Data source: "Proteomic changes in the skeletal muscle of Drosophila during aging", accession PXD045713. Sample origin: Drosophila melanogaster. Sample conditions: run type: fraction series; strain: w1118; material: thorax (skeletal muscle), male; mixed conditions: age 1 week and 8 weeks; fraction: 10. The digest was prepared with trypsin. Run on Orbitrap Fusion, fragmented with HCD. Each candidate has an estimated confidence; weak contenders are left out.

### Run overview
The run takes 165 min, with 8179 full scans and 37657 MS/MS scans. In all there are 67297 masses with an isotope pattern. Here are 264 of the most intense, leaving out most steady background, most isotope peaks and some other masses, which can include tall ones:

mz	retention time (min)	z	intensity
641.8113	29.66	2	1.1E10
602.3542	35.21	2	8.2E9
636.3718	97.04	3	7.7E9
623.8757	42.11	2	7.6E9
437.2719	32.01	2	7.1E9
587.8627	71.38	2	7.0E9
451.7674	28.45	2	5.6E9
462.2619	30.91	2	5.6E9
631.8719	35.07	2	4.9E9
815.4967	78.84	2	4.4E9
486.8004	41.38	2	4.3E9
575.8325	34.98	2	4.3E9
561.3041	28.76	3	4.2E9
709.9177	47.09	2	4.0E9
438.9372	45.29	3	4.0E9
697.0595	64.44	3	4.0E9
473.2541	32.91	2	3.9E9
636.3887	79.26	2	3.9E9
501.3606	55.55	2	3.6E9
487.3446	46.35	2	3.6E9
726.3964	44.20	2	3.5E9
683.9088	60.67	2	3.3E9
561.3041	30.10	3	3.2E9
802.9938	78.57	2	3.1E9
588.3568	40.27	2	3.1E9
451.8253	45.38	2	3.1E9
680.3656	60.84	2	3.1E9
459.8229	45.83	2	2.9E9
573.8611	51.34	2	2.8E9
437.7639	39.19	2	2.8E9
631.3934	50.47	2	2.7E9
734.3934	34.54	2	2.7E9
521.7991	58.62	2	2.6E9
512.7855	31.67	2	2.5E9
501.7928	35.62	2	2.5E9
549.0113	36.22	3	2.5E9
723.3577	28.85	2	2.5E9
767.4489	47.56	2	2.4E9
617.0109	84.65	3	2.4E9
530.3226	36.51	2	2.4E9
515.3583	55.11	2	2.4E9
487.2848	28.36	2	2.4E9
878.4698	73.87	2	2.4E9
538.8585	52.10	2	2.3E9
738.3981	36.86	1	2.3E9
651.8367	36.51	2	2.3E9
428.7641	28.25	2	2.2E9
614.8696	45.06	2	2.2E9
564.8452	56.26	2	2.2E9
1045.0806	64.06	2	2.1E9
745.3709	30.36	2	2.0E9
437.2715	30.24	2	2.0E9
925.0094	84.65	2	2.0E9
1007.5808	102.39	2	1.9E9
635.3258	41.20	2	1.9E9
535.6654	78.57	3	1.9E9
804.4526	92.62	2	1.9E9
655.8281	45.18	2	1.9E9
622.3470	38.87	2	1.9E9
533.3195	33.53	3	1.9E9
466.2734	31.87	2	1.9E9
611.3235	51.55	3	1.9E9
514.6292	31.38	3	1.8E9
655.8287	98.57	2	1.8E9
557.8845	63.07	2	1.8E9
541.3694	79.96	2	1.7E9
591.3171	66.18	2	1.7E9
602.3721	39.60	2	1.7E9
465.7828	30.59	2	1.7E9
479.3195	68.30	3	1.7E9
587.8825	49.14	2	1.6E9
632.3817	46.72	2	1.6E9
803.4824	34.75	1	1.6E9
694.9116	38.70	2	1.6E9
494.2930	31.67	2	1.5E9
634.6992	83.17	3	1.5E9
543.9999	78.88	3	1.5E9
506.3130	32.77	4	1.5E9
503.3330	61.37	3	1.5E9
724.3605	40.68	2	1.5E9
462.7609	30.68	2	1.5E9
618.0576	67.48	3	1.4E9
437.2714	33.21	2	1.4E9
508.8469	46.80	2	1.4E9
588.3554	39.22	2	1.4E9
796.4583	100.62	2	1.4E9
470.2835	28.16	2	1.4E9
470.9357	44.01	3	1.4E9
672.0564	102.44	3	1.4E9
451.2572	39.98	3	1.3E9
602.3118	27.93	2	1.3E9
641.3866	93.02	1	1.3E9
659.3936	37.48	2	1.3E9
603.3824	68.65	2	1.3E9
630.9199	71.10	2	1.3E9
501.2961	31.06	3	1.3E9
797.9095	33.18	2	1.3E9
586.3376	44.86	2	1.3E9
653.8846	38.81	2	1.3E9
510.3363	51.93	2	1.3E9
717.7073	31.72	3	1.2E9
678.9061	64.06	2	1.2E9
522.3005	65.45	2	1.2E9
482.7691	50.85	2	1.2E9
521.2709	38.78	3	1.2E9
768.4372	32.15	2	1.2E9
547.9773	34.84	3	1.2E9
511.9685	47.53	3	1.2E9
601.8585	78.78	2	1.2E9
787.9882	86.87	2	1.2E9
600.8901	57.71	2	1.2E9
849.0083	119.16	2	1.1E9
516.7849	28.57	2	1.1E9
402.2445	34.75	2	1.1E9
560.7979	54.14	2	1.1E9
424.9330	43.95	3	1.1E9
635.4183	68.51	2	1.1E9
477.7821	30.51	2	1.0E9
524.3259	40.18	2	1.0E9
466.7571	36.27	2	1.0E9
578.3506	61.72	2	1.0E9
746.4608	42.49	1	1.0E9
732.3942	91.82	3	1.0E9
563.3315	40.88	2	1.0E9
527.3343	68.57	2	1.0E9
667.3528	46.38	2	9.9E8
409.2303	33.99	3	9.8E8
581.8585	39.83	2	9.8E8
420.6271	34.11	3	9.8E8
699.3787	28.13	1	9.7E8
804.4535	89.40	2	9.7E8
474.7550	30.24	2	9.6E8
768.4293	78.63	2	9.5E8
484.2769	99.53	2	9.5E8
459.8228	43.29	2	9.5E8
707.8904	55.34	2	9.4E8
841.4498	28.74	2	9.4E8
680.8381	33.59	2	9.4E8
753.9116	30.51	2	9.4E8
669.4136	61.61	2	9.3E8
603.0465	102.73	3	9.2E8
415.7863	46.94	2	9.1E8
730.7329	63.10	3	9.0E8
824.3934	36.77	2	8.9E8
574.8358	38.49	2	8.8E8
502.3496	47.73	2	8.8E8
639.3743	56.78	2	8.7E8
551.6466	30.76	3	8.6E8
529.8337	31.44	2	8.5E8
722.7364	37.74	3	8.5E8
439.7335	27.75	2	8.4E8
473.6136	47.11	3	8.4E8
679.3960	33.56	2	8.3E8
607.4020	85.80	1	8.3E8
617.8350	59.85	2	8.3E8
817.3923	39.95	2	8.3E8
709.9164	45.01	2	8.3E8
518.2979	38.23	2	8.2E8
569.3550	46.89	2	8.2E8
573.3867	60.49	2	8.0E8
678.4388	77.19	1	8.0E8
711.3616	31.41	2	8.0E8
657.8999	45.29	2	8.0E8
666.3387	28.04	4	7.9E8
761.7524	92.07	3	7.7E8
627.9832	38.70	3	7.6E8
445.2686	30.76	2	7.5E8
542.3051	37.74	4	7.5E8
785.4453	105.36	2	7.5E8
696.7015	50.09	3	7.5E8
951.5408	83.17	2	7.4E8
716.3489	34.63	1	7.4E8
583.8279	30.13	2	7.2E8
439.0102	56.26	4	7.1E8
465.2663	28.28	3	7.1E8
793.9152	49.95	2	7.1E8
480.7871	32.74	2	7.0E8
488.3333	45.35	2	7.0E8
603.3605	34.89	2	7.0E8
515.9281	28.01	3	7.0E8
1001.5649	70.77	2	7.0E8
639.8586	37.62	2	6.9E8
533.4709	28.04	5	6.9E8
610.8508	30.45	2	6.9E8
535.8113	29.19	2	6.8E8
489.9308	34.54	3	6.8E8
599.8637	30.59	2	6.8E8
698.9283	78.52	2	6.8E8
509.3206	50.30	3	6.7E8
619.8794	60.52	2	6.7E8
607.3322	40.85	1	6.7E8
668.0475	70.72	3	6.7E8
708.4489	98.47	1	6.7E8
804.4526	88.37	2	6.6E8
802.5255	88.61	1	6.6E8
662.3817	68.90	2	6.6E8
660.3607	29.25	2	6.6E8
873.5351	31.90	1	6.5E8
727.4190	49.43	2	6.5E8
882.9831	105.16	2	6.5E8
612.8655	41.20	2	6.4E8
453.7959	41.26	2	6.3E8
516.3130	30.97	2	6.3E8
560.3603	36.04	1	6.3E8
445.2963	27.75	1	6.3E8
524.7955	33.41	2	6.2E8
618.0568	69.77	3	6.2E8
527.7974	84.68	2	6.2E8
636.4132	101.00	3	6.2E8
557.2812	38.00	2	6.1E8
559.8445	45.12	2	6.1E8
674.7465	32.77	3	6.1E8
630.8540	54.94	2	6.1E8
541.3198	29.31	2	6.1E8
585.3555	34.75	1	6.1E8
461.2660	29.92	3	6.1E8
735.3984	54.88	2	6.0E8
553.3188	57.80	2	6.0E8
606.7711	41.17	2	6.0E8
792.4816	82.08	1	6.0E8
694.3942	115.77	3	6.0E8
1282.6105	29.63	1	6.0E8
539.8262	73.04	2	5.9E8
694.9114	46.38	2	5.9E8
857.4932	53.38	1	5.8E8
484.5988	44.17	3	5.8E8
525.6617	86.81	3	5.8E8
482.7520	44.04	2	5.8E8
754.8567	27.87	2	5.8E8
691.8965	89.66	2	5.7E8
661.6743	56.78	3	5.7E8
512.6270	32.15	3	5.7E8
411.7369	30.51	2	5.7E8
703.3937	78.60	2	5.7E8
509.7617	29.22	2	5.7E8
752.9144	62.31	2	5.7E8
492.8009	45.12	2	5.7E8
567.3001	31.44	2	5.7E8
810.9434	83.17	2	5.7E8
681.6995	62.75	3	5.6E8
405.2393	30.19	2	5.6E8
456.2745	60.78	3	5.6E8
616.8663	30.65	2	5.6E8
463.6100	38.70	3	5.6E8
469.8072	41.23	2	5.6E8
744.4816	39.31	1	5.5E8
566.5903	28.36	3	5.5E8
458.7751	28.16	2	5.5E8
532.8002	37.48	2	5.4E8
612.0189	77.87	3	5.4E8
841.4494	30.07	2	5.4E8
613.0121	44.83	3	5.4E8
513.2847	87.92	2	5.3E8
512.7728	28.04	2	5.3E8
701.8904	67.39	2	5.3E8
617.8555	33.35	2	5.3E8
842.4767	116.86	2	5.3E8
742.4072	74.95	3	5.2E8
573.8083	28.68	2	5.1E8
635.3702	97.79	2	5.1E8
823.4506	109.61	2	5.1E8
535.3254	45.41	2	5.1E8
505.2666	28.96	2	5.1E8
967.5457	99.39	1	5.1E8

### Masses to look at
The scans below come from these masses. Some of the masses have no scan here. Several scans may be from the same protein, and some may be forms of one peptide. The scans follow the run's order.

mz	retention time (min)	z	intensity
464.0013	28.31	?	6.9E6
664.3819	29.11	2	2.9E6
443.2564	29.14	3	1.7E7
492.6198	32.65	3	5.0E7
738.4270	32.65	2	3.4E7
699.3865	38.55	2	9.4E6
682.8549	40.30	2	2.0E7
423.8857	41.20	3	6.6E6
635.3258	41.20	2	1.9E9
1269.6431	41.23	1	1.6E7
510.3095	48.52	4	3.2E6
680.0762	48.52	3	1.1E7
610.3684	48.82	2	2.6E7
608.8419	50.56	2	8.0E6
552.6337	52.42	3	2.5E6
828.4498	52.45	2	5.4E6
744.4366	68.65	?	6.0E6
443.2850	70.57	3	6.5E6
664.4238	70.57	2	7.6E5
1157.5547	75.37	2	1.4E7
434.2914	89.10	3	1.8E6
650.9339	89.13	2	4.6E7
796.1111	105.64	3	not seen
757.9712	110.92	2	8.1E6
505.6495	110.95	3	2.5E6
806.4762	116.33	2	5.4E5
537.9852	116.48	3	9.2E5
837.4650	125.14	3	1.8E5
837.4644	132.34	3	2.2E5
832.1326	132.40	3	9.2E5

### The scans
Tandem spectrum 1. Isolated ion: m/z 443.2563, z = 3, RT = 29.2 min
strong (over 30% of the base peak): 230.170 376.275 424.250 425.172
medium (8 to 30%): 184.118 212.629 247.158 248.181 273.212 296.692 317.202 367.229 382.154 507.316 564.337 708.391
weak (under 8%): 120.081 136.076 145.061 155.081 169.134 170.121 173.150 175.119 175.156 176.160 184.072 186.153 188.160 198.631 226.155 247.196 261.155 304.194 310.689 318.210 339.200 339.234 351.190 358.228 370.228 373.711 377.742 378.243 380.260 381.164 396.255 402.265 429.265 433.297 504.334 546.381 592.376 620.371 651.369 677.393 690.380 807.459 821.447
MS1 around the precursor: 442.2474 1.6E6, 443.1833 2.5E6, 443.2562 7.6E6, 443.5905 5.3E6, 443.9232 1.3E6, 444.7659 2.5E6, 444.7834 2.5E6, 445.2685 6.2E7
Labelled peaks: int. GS = 145.06, int. GP = 155.08, b1++ = 184.12, b2++ = 212.63, whole tag = 230.17, b3++ = 261.16, b4++ = 310.69, b5++ = 339.20, a1 = 339.23, b1 = 367.23, b6-H2O++ = 373.71, y1 = 376.28, a2 = 396.26, b2 = 424.25, y2 = 507.32, y3 = 564.34, a4 = 592.38, b4 = 620.37, y4 = 651.37, b5 = 677.39, y5-H2O = 690.38, y5 = 708.39, y6 = 807.46, b7 = 821.45
Assignment: (+229.16)-HGPVGSGMK(+229.16)
P(correct): 99%

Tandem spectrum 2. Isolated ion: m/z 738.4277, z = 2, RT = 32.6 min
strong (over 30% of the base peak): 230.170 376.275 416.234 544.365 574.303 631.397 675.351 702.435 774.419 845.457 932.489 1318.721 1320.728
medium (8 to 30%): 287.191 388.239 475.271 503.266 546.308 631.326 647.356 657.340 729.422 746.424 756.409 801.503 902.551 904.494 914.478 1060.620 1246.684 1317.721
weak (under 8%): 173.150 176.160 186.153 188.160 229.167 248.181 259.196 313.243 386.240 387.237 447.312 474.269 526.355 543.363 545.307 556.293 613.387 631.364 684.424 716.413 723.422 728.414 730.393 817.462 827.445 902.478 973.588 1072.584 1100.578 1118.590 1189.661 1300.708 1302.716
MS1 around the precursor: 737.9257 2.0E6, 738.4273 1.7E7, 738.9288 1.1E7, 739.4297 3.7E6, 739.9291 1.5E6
Labelled peaks: whole tag = 230.17, a1 = 259.20, b1 = 287.19, y1 = 376.28, a2 = 388.24, b2 = 416.23, y2 = 447.31, a3 = 475.27, b3 = 503.27, y3-H2O = 526.36, y3 = 544.37, a4 = 546.31, b4-H2O = 556.29, b4 = 574.30, y4-H2O = 613.39, y4 = 631.40, a5 = 647.36, b5-H2O = 657.34, b5 = 675.35, y5-H2O = 684.42, y5 = 702.44, p-H2O++ = 729.42, a6 = 746.42, b6-H2O = 756.41, b6 = 774.42, y6 = 801.50, a7 = 817.46, b7-H2O = 827.45, b7 = 845.46, y7 = 902.55, a8 = 904.49, b8-H2O = 914.48, b8 = 932.49, y8 = 973.59, y9 = 1060.62, a10 = 1072.58, b10 = 1100.58, y10 = 1189.66
Assignment: (+229.16)-GESATVASPAK(+229.16)
P(correct): 99%

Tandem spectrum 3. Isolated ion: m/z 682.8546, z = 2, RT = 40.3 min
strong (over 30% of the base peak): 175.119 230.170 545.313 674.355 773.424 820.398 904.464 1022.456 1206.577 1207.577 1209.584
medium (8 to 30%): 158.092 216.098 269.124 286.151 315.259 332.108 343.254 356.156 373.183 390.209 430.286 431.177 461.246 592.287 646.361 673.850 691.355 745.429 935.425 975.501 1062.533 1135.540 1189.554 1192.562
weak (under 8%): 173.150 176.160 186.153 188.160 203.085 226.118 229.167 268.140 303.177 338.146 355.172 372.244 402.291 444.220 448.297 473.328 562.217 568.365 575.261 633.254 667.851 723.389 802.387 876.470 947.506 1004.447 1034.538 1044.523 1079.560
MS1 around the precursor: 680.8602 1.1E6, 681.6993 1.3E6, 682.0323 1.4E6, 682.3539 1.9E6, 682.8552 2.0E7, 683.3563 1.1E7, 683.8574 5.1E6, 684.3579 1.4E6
Labelled peaks: y1-NH3 = 158.09, y1 = 175.12, int. MA = 203.09, int. SQ = 216.10, whole tag = 230.17, y2-NH3 = 286.15, y2 = 303.18, a1 = 315.26, int. SDE = 332.11, b1 = 343.25, y3-NH3 = 373.18, y3 = 390.21, a2 = 402.29, b2 = 430.29, int. SDEV = 431.18, y4-NH3 = 444.22, y4 = 461.25, b3 = 545.31, y5-NH3 = 575.26, y5 = 592.29, a4 = 646.36, p-H2O++ = 673.85, b4 = 674.36, y6 = 691.36, a5 = 745.43, b5 = 773.42, y7-H2O = 802.39, y7 = 820.40, a6 = 876.47, b6 = 904.46, y8 = 935.43, a7 = 947.51, b7 = 975.50, y9-H2O = 1004.45, y9 = 1022.46, a8 = 1034.54, b8-H2O = 1044.52, b8 = 1062.53
Assignment: (+229.16)-LSDEVMASQR
P(correct): 99%

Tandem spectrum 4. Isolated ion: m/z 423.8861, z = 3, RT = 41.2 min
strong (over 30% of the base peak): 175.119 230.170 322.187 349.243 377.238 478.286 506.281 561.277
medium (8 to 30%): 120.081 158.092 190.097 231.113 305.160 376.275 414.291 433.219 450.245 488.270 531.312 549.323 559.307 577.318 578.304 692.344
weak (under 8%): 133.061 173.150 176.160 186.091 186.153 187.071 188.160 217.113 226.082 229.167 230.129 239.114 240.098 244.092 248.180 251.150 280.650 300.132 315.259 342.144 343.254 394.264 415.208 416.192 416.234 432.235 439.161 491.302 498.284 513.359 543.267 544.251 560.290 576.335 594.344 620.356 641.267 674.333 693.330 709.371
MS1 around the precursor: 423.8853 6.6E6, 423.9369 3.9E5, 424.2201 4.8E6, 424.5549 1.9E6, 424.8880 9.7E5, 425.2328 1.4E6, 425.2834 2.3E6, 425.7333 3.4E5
Labelled peaks: imm(F) = 120.08, y1-NH3 = 158.09, y1 = 175.12, int. AD = 187.07, y3-NH3++ = 217.11, whole tag = 230.17, int. DQ = 244.09, y2-NH3 = 305.16, y2 = 322.19, a1 = 349.24, b1 = 377.24, y3-H2O = 432.24, y3-NH3 = 433.22, y3 = 450.25, a2 = 478.29, b2-H2O = 488.27, b2 = 506.28, a3 = 549.32, b3-H2O = 559.31, y4-H2O = 560.29, y4-NH3 = 561.28, b3 = 577.32, y4 = 578.30, b4-H2O = 674.33, b4 = 692.34, y5 = 693.33
Assignment: (+229.16)-FEADQQFR
P(correct): 99%

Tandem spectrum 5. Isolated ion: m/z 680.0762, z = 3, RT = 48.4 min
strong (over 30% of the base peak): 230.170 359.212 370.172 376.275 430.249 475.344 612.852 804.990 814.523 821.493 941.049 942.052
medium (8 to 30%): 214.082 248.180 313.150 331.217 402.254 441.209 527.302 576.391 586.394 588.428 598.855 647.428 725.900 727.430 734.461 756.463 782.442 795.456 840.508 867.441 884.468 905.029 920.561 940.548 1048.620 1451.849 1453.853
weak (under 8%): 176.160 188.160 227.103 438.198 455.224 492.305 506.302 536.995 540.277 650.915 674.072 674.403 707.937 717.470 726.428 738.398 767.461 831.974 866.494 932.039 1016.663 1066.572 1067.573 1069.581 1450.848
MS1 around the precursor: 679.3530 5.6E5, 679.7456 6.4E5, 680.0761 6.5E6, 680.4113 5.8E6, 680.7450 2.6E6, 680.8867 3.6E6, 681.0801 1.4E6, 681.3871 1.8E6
Labelled peaks: int. PE = 227.10, whole tag = 230.17, a1 = 331.22, b1 = 359.21, y1 = 376.28, a2 = 402.25, b2 = 430.25, int. PPNE = 438.20, y2 = 475.34, b3 = 527.30, y10+++ = 537.00, y6++ = 586.39, y3 = 588.43, b7++ = 612.85, y7++ = 650.92, p-H2O+++ = 674.07, p-NH3+++ = 674.40, y8++ = 707.94, y4 = 717.47, b9++ = 725.90, b5 = 738.40, y9++ = 756.46, b10++ = 782.44, int. PPNEK(+229.16) = 795.46, y10++ = 804.99, y5 = 814.52, b11++ = 831.97, y11++ = 840.51, b6 = 867.44
Assignment: (+229.16)-EAPPNEK(+229.16)PEIVK(+229.16)
P(correct): 99%

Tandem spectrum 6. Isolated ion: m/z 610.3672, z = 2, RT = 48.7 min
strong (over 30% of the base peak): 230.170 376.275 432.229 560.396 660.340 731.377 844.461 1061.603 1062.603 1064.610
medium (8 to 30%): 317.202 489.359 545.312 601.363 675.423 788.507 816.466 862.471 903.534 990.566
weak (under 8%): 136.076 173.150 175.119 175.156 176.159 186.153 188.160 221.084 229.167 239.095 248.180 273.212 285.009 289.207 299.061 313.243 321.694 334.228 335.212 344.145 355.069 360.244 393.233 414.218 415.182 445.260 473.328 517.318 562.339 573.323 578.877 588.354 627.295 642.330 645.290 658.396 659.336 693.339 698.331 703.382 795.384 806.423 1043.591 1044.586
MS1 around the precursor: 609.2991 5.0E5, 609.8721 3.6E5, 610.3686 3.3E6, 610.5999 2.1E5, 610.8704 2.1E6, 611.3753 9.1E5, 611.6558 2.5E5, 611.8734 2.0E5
Labelled peaks: whole tag = 230.17, a1 = 289.21, b1 = 317.20, int. DLD = 344.15, y1 = 376.28, b2-H2O = 414.22, int. DLDA = 415.18, b2 = 432.23, y2 = 489.36, a3 = 517.32, b3 = 545.31, y3 = 560.40, p-H2O++ = 601.36, b4-H2O = 642.33, y4-NH3 = 658.40, b4 = 660.34, y4 = 675.42, a5 = 703.38, b5 = 731.38, y5 = 788.51, a6 = 816.47, b6 = 844.46, y6 = 903.53
Assignment: (+229.16)-SDLDAIK(+229.16)
P(correct): 95%

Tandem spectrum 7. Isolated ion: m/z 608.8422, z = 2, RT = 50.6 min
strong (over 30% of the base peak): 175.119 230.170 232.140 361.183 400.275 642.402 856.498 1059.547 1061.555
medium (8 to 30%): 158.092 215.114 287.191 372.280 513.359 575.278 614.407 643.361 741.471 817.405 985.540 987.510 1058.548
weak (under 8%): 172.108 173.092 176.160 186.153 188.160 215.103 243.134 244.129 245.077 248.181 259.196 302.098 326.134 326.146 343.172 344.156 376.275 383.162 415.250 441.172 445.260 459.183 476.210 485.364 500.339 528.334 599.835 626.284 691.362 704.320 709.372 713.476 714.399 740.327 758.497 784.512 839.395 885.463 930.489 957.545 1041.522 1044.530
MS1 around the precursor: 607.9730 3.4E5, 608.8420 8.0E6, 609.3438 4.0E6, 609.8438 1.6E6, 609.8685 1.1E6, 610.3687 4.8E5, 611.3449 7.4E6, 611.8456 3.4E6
Labelled peaks: y1-NH3 = 158.09, y1 = 175.12, int. VD = 215.10, y2-NH3 = 215.11, whole tag = 230.17, y2 = 232.14, int. LE = 243.13, int. DE = 245.08, a1 = 259.20, b1 = 287.19, int. DEG = 302.10, y3-H2O = 343.17, y3-NH3 = 344.16, y3 = 361.18, a2 = 372.28, b2 = 400.28, y4-NH3 = 459.18, y4 = 476.21, a3 = 485.36, b3 = 513.36, y5 = 575.28, p-H2O++ = 599.84, a4 = 614.41, b4 = 642.40, y6 = 704.32, a5 = 713.48, b5 = 741.47, y7 = 817.41, b6 = 856.50, y8 = 930.49, a7 = 957.55, b7 = 985.54
Assignment: (+229.16)-GLLEVDEGR
P(correct): 99%

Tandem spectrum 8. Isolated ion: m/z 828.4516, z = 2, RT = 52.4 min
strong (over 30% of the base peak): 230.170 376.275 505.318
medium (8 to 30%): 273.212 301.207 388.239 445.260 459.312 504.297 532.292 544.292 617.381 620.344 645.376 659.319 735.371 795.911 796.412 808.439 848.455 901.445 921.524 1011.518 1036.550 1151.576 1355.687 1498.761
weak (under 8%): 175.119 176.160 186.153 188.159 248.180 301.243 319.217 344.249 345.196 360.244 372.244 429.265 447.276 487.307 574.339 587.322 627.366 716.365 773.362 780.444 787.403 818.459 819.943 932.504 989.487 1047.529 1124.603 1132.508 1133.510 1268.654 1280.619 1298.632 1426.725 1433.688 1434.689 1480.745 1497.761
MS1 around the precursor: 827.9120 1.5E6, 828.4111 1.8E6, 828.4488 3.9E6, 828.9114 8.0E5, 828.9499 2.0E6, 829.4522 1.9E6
Labelled peaks: whole tag = 230.17, a1 = 273.21, b1 = 301.21, a2 = 360.24, y1 = 376.28, b2 = 388.24, b3 = 445.26, y2-H2O = 487.31, a4 = 504.30, y2 = 505.32, b4 = 532.29, a5 = 617.38, y3 = 620.34, b5-H2O = 627.37, b5 = 645.38, y4 = 735.37, a6 = 780.44, b6 = 808.44, y5 = 848.46, b7 = 921.52, y6 = 1011.52, b8 = 1036.55, y7 = 1124.60, b9 = 1151.58, y9 = 1268.65, b10 = 1280.62, y10 = 1355.69
Assignment: (+229.16)-ASGSLYLDDEK(+229.16)
P(correct): 99%

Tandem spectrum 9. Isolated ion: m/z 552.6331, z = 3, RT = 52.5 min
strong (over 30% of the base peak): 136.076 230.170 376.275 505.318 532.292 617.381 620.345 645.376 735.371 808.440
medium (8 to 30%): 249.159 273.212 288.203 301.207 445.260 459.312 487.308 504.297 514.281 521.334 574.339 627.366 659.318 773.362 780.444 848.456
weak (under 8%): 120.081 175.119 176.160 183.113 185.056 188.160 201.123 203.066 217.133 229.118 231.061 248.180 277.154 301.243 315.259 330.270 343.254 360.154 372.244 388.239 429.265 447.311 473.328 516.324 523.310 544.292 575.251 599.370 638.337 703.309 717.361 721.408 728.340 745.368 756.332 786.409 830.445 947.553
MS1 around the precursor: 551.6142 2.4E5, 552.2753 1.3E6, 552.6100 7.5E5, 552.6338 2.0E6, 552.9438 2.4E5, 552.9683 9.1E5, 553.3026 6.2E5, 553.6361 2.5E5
The same neutral mass as scan 8, at another charge and at about the same time. The peaks in common include scan 8's b4, b5, b6, y1, y2, y3, y4 and y5.
Labelled peaks: imm(Y) = 136.08, int. SL-H2O = 183.11, int. SL = 201.12, int. DD-CO = 203.07, int. LD = 229.12, whole tag = 230.17, int. DD = 231.06, int. LY-CO = 249.16, a1 = 273.21, int. LY = 277.15, b1 = 301.21, y1 = 376.28, b2 = 388.24, b3 = 445.26, y2-H2O = 487.31, a4 = 504.30, y2 = 505.32, b4-H2O = 514.28, b4 = 532.29, a5 = 617.38, y3 = 620.35, b5-H2O = 627.37, b5 = 645.38, y4-H2O = 717.36, y4 = 735.37, a6 = 780.44, b6 = 808.44, y5-H2O = 830.45, y5 = 848.46
Assignment: (+229.16)-ASGSLYLDDEK(+229.16)
P(correct): 99%

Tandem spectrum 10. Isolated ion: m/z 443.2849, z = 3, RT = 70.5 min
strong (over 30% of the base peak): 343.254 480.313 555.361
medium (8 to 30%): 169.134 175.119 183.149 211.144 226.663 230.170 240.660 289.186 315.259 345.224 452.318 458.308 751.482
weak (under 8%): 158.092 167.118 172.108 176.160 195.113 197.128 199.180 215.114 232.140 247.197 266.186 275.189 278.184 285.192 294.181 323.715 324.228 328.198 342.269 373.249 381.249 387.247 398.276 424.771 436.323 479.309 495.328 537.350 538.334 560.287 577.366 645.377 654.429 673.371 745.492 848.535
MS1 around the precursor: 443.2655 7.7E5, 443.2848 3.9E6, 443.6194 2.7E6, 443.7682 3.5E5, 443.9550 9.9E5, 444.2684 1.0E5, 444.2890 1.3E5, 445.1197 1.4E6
Labelled peaks: y1-NH3 = 158.09, int. PP-CO = 167.12, int. PV-CO = 169.13, y1 = 175.12, int. PI-CO = 183.15, int. PP = 195.11, int. PV = 197.13, int. PI = 211.14, y2-NH3 = 215.11, whole tag = 230.17, y2 = 232.14, b2++ = 240.66, y5++ = 278.18, b3++ = 289.19, int. PPV = 294.18, a1 = 315.26, int. PIL = 324.23, y3-NH3 = 328.20, b1 = 343.25, y3 = 345.22, int. PILG = 381.25, b5++ = 387.25, y8++ = 424.77, a2 = 452.32, y4 = 458.31, b2 = 480.31, y5-NH3 = 538.33, y5 = 555.36, b3 = 577.37, y6 = 654.43, y7 = 751.48, y8 = 848.54
Assignment: (+229.16)-LHPPVPILGR
P(correct): 99%

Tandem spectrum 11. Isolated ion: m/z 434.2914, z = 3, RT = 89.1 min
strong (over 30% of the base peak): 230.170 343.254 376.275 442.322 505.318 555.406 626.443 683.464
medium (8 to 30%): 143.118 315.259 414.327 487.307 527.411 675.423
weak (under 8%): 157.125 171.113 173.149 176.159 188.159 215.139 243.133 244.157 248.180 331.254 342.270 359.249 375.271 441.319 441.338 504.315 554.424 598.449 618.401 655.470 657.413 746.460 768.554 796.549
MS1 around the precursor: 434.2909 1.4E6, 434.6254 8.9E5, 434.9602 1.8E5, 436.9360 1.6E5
Labelled peaks: int. GL-CO = 143.12, int. GL = 171.11, int. LE-CO = 215.14, whole tag = 230.17, int. LE = 243.13, y2-H2O++ = 244.16, a1 = 315.26, b1 = 343.25, y1-NH3 = 359.25, y1 = 376.28, a2 = 414.33, b2 = 442.32, y2-H2O = 487.31, y2 = 505.32, a3 = 527.41, b3 = 555.41, a4 = 598.45, y3 = 618.40, b4 = 626.44, a5 = 655.47, y4-H2O = 657.41, y4 = 675.42, b5 = 683.46, y5 = 746.46, a6 = 768.55, b6 = 796.55
Assignment: (+229.16)-IVIAGLEK(+229.16)
P(correct): 99%

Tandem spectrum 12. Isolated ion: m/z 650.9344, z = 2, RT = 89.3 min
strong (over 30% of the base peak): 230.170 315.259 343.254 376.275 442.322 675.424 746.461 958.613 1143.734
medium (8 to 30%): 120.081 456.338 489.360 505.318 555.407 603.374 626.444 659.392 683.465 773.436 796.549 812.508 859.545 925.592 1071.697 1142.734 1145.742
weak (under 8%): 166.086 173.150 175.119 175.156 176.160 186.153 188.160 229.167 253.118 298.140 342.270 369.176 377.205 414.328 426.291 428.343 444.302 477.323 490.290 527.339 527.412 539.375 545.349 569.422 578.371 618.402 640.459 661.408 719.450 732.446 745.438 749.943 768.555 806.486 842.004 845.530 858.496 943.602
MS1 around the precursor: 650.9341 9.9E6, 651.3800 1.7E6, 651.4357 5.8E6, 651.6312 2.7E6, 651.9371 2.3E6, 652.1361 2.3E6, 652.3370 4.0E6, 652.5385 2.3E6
The same neutral mass as scan 11, in a different charge state and at about the same time. The peaks in common include that scan's b4, b5, b6, y1, y2, y3, y4 and y5.
Labelled peaks: whole tag = 230.17, a1 = 315.26, b1 = 343.25, y1 = 376.28, a2 = 414.33, b2 = 442.32, y2 = 505.32, a3 = 527.41, b3 = 555.41, y3 = 618.40, b4 = 626.44, y4 = 675.42, b5 = 683.47, y5 = 746.46, a6 = 768.56, b6 = 796.55, y6 = 859.55, b7 = 925.59, y7 = 958.61
Assignment: (+229.16)-IVIAGLEK(+229.16)
P(correct): 99%

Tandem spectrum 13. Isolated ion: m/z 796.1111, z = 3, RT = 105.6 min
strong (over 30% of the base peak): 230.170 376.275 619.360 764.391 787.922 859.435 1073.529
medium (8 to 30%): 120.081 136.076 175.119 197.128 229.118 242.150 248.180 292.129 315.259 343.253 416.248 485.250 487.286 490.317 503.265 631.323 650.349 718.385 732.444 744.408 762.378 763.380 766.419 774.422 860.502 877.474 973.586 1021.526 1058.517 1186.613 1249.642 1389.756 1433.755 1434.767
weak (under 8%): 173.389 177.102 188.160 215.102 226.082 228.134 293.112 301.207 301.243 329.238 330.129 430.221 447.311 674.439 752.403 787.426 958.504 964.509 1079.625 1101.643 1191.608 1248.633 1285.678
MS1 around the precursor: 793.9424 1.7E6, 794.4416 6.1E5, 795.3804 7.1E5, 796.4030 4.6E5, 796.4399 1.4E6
Labelled peaks: whole tag = 230.17, int. DVD = 330.13, y1 = 376.28, b3-H2O = 485.25, y2 = 490.32, b3 = 503.27, y3 = 619.36, b4 = 631.32, y4 = 732.44, b5 = 744.41, b6 = 859.44, y5 = 860.50, b7 = 958.50, y6 = 973.59, b8 = 1073.53, y7 = 1101.64, b9 = 1186.61, b10 = 1285.68
Assignment: (+229.16)-SGEQLDVDLVQLQIENK(+229.16)
P(correct): 99%

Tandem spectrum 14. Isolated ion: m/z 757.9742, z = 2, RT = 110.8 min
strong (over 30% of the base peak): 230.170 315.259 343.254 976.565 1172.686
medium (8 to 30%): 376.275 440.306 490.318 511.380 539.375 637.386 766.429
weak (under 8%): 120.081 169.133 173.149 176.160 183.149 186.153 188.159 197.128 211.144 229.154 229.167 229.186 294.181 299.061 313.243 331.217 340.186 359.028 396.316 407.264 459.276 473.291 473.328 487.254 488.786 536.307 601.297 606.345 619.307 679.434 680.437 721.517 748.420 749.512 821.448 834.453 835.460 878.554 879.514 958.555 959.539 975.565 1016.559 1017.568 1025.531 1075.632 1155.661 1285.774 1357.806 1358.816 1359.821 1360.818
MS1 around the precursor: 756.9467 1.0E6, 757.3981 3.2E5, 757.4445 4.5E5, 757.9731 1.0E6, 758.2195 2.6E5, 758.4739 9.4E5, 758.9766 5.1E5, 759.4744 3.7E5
Labelled peaks: imm(F) = 120.08, int. PV-CO = 169.13, int. PI-CO = 183.15, int. PV = 197.13, int. PI = 211.14, whole tag = 230.17, int. PVP = 294.18, a1 = 315.26, int. PIE = 340.19, b1 = 343.25, y1 = 376.28, int. PVPI = 407.26, b2 = 440.31, y2-NH3 = 473.29, int. PIEF = 487.25, y6++ = 488.79, y2 = 490.32, a3 = 511.38, int. PVPIE = 536.31, b3 = 539.38, int. PIEFN = 601.30, y3 = 637.39, a5 = 721.52, y4-H2O = 748.42, b5 = 749.51, y4 = 766.43, b6 = 878.55, y5 = 879.51, y6-H2O = 958.56, y6-NH3 = 959.54, y6 = 976.57, y7 = 1075.63, y8-NH3 = 1155.66, y8 = 1172.69
Assignment: (+229.16)-LPVPIEFNK(+229.16)
P(correct): 99%

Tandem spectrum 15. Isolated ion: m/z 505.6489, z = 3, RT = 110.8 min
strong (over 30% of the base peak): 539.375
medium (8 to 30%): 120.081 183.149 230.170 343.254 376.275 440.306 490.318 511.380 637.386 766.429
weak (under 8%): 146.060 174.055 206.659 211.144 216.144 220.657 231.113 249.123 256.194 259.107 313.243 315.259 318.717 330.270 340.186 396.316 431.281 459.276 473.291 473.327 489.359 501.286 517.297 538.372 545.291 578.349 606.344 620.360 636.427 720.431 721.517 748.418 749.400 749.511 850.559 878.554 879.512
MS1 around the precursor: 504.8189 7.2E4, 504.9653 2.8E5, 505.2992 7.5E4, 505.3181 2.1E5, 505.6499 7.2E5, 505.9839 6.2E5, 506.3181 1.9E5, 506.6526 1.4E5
The same neutral mass as scan 14, at another charge and at about the same time. Recurring here: that scan's b3, b5, b6, y1, y2, y3, y4 and y5.
Labelled peaks: imm(F) = 120.08, int. PI-CO = 183.15, int. PI = 211.14, whole tag = 230.17, a1 = 315.26, int. PIE = 340.19, b1 = 343.25, y1 = 376.28, b2 = 440.31, y2-NH3 = 473.29, y2 = 490.32, a3 = 511.38, b3 = 539.38, y3-NH3 = 620.36, b4 = 636.43, y3 = 637.39, a5 = 721.52, y4-H2O = 748.42, y4-NH3 = 749.40, b5 = 749.51, y4 = 766.43, a6 = 850.56, b6 = 878.55, y5 = 879.51
Assignment: (+229.16)-LPVPIEFNK(+229.16)
P(correct): 99%

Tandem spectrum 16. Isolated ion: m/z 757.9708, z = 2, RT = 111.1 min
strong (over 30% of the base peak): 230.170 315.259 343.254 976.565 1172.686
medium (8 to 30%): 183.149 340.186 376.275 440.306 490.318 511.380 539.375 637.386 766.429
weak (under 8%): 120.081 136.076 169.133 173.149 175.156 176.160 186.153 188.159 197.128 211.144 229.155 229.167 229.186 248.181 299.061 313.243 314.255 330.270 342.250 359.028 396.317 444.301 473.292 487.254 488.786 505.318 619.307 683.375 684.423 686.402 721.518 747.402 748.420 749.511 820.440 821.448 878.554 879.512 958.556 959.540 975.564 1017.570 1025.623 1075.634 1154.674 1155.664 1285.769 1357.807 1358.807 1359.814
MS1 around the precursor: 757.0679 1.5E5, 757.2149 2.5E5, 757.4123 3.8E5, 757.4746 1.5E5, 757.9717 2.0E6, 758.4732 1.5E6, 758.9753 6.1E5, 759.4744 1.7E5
Same neutral mass as scan 15, in a different charge state and at about the same time. The peaks in common include that scan's b3, b5, b6, y1, y2, y3, y4 and y5.
Labelled peaks: imm(F) = 120.08, int. PV-CO = 169.13, int. PI-CO = 183.15, int. PV = 197.13, int. PI = 211.14, whole tag = 230.17, a1 = 315.26, int. PIE = 340.19, b1 = 343.25, y1 = 376.28, b2 = 440.31, y2-NH3 = 473.29, int. PIEF = 487.25, y6++ = 488.79, y2 = 490.32, a3 = 511.38, b3 = 539.38, y3 = 637.39, int. PVPIEF = 683.38, a5 = 721.52, y4-H2O = 748.42, b5 = 749.51, y4 = 766.43, b6 = 878.55, y5 = 879.51, y6-H2O = 958.56, y6-NH3 = 959.54, y6 = 976.57, b7 = 1025.62, y7 = 1075.63, y8-H2O = 1154.67, y8-NH3 = 1155.66, y8 = 1172.69
Assignment: (+229.16)-LPVPIEFNK(+229.16)
P(correct): 99%

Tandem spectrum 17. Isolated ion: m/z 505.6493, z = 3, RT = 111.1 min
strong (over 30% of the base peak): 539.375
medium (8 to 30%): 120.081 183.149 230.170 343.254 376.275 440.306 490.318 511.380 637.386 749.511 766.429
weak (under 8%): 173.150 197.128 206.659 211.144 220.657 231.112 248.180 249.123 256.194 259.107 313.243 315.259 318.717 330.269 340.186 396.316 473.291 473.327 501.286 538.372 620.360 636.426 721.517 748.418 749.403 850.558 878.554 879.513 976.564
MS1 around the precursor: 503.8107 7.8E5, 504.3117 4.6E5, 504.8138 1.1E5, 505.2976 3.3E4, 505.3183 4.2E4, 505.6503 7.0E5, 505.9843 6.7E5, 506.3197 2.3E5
Same neutral mass as scan 16, in a different charge state and at about the same time. Shared peaks include scan 16's b5, b6, y1, y2, y3, y4, y5 and y6.
Labelled peaks: imm(F) = 120.08, int. PI-CO = 183.15, int. PV = 197.13, int. PI = 211.14, whole tag = 230.17, a1 = 315.26, int. PIE = 340.19, b1 = 343.25, y1 = 376.28, b2 = 440.31, y2-NH3 = 473.29, y2 = 490.32, a3 = 511.38, b3 = 539.38, y3-NH3 = 620.36, b4 = 636.43, y3 = 637.39, a5 = 721.52, y4-H2O = 748.42, y4-NH3 = 749.40, b5 = 749.51, y4 = 766.43, a6 = 850.56, b6 = 878.55, y5 = 879.51, y6 = 976.56
Assignment: (+229.16)-LPVPIEFNK(+229.16)
P(correct): 99%

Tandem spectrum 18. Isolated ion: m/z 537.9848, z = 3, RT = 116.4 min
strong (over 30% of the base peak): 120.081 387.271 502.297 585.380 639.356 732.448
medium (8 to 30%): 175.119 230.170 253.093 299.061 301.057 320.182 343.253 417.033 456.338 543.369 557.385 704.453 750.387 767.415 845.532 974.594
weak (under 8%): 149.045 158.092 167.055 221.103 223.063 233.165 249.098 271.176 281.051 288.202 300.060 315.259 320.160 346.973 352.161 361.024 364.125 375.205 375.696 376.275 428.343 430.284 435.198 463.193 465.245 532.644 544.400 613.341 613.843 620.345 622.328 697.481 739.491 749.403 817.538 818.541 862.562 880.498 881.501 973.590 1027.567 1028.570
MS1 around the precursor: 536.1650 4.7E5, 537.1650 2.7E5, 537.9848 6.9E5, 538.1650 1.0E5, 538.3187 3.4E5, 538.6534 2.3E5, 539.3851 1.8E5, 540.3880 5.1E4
Labelled peaks: imm(F) = 120.08, y1-NH3 = 158.09, y1 = 175.12, whole tag = 230.17, int. HD = 253.09, y2-NH3 = 271.18, y2 = 288.20, a1 = 315.26, y5++ = 320.18, b1 = 343.25, int. HDV = 352.16, y6-H2O++ = 375.21, y6-NH3++ = 375.70, y3 = 387.27, a2 = 428.34, b2 = 456.34, int. HDVI = 465.25, y4 = 502.30, a3 = 557.39, b3 = 585.38, b8++ = 613.34, y5-NH3 = 622.33, y5 = 639.36, a4 = 704.45, b4 = 732.45, y6-H2O = 749.40, y6-NH3 = 750.39, y6 = 767.42, a5 = 817.54, a5 iso1 = 818.54, b5 = 845.53, y7 = 880.50, y7 iso1 = 881.50, b6 = 973.59, y8 = 1027.57, y8 iso1 = 1028.57
Assignment: (+229.16)-LLEFLQHDVIR
P(correct): 99%

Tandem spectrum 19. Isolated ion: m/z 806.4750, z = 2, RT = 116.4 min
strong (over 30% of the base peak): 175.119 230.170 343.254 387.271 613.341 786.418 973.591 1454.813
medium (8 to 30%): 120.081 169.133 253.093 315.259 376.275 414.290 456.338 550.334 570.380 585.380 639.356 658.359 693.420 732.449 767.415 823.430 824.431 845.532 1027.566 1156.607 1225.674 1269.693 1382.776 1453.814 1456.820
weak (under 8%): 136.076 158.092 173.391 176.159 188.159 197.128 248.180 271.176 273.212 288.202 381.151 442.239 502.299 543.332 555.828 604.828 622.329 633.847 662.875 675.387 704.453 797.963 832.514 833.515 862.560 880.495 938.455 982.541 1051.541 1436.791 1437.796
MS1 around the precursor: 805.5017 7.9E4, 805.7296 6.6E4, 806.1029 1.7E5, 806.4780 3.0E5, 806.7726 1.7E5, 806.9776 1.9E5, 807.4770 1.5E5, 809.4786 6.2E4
The same neutral mass as scan 18, at another charge and at about the same time. The peaks in common include scan 18's y1, y2, y3, y4, y5, y6, y7 and y8.
Labelled peaks: imm(F) = 120.08, y1-NH3 = 158.09, y1 = 175.12, whole tag = 230.17, int. HD = 253.09, y2-NH3 = 271.18, y2 = 288.20, a1 = 315.26, b1 = 343.25, int. QHD = 381.15, y3 = 387.27, b2 = 456.34, y4 = 502.30, b7++ = 555.83, b3 = 585.38, b8-NH3++ = 604.83, b8++ = 613.34, y5-NH3 = 622.33, y5 = 639.36, b9++ = 662.88, a4 = 704.45, b4 = 732.45, y6 = 767.42, p-NH3++ = 797.96, b5 = 845.53, y7 = 880.50, b6 = 973.59, y8 = 1027.57, y9 = 1156.61, b8 = 1225.67, y10 = 1269.69
Assignment: (+229.16)-LLEFLQHDVIR
P(correct): 99%

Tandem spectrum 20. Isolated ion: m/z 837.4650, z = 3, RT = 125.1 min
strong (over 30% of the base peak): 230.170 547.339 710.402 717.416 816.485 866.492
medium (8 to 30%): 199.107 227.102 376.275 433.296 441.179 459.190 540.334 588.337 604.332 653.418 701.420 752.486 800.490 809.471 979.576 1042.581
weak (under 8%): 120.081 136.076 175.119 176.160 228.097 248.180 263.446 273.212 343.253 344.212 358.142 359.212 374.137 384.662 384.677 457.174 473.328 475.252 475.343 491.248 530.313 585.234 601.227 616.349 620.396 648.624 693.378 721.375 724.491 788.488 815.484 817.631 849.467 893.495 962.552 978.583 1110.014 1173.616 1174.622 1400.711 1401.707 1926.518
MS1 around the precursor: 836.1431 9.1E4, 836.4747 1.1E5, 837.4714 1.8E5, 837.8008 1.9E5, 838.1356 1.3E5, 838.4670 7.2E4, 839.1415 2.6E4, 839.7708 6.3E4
Labelled peaks: imm(Y) = 136.08, int. PE-CO = 199.11, int. PE = 227.10, whole tag = 230.17, b1 = 344.21, int. PEM = 358.14, y1 = 376.28, y2 = 433.30, int. PEMT = 459.19, b2 = 491.25, y3-NH3 = 530.31, b3-CH4SO = 540.33, y3 = 547.34, b3 = 604.33, b4-CH4SO = 653.42, y4-NH3 = 693.38, y4 = 710.40, b4 = 717.42, b5-CH4SO = 752.49, a5 = 788.49, y5 = 809.47, b5 = 816.49, y6-NH3 = 849.47, y6 = 866.49, y7-NH3 = 962.55, b7-CH4SO = 978.58, y7 = 979.58, b7 = 1042.58, b8 = 1173.62, b8 iso1 = 1174.62, b11-H2O = 1400.71
Assignment: (+229.16)-NM(+15.99)IIVPEMTGSIIGVYNGK(+229.16)
P(correct): 99%

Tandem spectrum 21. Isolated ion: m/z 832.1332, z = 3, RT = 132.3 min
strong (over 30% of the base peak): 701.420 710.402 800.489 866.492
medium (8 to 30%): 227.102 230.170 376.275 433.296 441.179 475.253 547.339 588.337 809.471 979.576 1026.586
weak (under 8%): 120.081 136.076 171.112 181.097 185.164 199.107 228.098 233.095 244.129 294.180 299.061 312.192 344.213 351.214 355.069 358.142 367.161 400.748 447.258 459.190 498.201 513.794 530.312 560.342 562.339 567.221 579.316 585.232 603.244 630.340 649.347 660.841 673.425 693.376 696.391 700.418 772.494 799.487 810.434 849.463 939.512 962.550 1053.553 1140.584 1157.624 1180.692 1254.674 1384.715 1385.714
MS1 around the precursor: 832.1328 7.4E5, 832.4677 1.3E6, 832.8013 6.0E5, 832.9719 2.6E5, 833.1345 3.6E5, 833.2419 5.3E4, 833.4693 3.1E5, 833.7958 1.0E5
Compared with scan 20, the neutral mass is about 16.00 Da lighter. The peaks in common include that scan's b1, y1, y2, y3, y4, y5, y6 and y7. Moved by the same mass: scan 20's b2 to 475.25, b3 to 588.34, b4 to 701.42, b5 to 800.49, b7 to 1026.59.
Labelled peaks: imm(Y) = 136.08, int. IG = 171.11, int. PE-CO = 199.11, int. PE = 227.10, whole tag = 230.17, int. MT = 233.10, b1 = 344.21, int. PEM = 358.14, y1 = 376.28, y2 = 433.30, a2 = 447.26, int. PEMT = 459.19, b2 = 475.25, y3-NH3 = 530.31, y3 = 547.34, a3 = 560.34, b3 = 588.34, int. PEMTGS = 603.24, a4 = 673.43, y4-NH3 = 693.38, b4 = 701.42, y4 = 710.40, a5 = 772.49, b5 = 800.49, y5 = 809.47, y6-NH3 = 849.46, y6 = 866.49, y7-NH3 = 962.55, y7 = 979.58, b7 = 1026.59, b8 = 1157.62, b11-H2O = 1384.72, b11-H2O iso1 = 1385.71
Assignment: (+229.16)-NMIIVPEMTGSIIGVYNGK(+229.16)
P(correct): 99%

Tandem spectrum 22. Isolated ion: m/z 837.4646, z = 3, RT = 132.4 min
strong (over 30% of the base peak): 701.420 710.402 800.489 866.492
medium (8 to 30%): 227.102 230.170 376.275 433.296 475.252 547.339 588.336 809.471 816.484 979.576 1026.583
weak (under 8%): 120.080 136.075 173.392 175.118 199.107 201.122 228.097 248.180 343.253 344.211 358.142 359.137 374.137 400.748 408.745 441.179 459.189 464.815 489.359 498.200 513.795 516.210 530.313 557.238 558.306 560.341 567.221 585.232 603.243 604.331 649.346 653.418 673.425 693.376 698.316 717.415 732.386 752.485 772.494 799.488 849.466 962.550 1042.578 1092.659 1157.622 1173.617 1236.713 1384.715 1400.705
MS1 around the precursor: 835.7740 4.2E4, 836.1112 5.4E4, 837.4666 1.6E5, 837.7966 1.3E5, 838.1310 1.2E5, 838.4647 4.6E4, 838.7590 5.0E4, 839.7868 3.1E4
Same precursor as scan 20, but 7 min later. A modification may sit on another residue here, which would move the fragments between the two sites. Recurring here: that scan's b8, y1, y2, y3, y4, y5, y6 and y7.
Labelled peaks: imm(Y) = 136.08, int. PE-CO = 199.11, int. SI = 201.12, int. PE = 227.10, whole tag = 230.17, b1 = 344.21, int. PEM(+15.99) = 374.14, y1 = 376.28, y2 = 433.30, b2 = 475.25, y3-NH3 = 530.31, y3 = 547.34, a3 = 560.34, b3 = 588.34, a4 = 673.43, y4-NH3 = 693.38, b4 = 701.42, y4 = 710.40, a5 = 772.49, b5 = 800.49, y5 = 809.47, y6-NH3 = 849.47, y6 = 866.49, y7-NH3 = 962.55, y7 = 979.58, b7 = 1026.58, y8 = 1092.66, b8 = 1173.62, y10 = 1236.71, b11-H2O = 1400.71
Assignment: (+229.16)-NMIIVPEM(+15.99)TGSIIGVYNGK(+229.16)
P(correct): 99%

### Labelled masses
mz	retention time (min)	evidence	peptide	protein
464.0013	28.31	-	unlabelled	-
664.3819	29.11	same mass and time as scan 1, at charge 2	(+229.16)-HGPVGSGMK(+229.16)	ND-PDSW
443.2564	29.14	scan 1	(+229.16)-HGPVGSGMK(+229.16)	ND-PDSW
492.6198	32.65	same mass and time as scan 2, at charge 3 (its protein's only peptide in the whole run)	(+229.16)-GESATVASPAK(+229.16)	HisRS (rests on one peptide)
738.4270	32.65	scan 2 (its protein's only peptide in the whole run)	(+229.16)-GESATVASPAK(+229.16)	HisRS (rests on one peptide)
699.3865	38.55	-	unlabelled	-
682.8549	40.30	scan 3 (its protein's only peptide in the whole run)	(+229.16)-LSDEVMASQR	GH27705p (Q8MSH1) (rests on one peptide)
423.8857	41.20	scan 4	(+229.16)-FEADQQFR	ND-PDSW
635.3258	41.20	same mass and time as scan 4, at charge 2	(+229.16)-FEADQQFR	ND-PDSW
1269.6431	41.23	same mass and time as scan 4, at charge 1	(+229.16)-FEADQQFR	ND-PDSW
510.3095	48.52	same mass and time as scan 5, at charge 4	(+229.16)-EAPPNEK(+229.16)PEIVK(+229.16)	RpS15
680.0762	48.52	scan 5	(+229.16)-EAPPNEK(+229.16)PEIVK(+229.16)	RpS15
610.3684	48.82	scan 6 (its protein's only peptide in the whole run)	(+229.16)-SDLDAIK(+229.16)	Pex14 (rests on one peptide)
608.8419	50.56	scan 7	(+229.16)-GLLEVDEGR	ArgRS
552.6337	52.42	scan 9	(+229.16)-ASGSLYLDDEK(+229.16)	GCS2alpha
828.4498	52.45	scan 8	(+229.16)-ASGSLYLDDEK(+229.16)	GCS2alpha
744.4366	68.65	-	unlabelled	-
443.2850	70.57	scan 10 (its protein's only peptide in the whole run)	(+229.16)-LHPPVPILGR	Cyp4d21 (rests on one peptide)
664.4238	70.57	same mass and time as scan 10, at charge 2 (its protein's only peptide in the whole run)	(+229.16)-LHPPVPILGR	Cyp4d21 (rests on one peptide)
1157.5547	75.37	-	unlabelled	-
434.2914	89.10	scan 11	(+229.16)-IVIAGLEK(+229.16)	GCS2alpha
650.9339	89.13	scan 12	(+229.16)-IVIAGLEK(+229.16)	GCS2alpha
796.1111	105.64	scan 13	(+229.16)-SGEQLDVDLVQLQIENK(+229.16)	ArgRS
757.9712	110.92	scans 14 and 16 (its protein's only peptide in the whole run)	(+229.16)-LPVPIEFNK(+229.16)	MIP22185p (D5SHQ0) (rests on one peptide)
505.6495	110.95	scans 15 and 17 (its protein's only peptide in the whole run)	(+229.16)-LPVPIEFNK(+229.16)	MIP22185p (D5SHQ0) (rests on one peptide)
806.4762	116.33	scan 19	(+229.16)-LLEFLQHDVIR	ArgRS
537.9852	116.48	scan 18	(+229.16)-LLEFLQHDVIR	ArgRS
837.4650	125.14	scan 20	(+229.16)-NM(+15.99)IIVPEMTGSIIGVYNGK(+229.16)	RpS15
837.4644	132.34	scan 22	(+229.16)-NMIIVPEM(+15.99)TGSIIGVYNGK(+229.16)	RpS15
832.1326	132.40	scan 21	(+229.16)-NMIIVPEMTGSIIGVYNGK(+229.16)	RpS15

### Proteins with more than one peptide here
- Scans 1 and 4: 2 peptides of NADH dehydrogenase [ubiquinone] 1 beta subcomplex subunit 10 (ND-PDSW, Q9VQR2). These scans cover residues 63-70 and 146-154 of its 159 residues.
- Scans 5, 20, 21 and 22: 2 peptides of 40S ribosomal protein S15 (RpS15, Q7JZW2). These scans cover residues 69-80 and 85-103 of its 148 residues.
- Scans 7, 13, 18 and 19: 3 peptides of Probable arginine--tRNA ligase, cytoplasmic (ArgRS, Q9VXN4). These scans cover residues 30-46, 228-238 and 357-365 of its 665 residues.
- Scans 8, 9, 11 and 12: 2 peptides of Glucosidase II subunit alpha (GCS2alpha, Q7KMM4). These scans cover residues 822-832 and 872-879 of its 924 residues.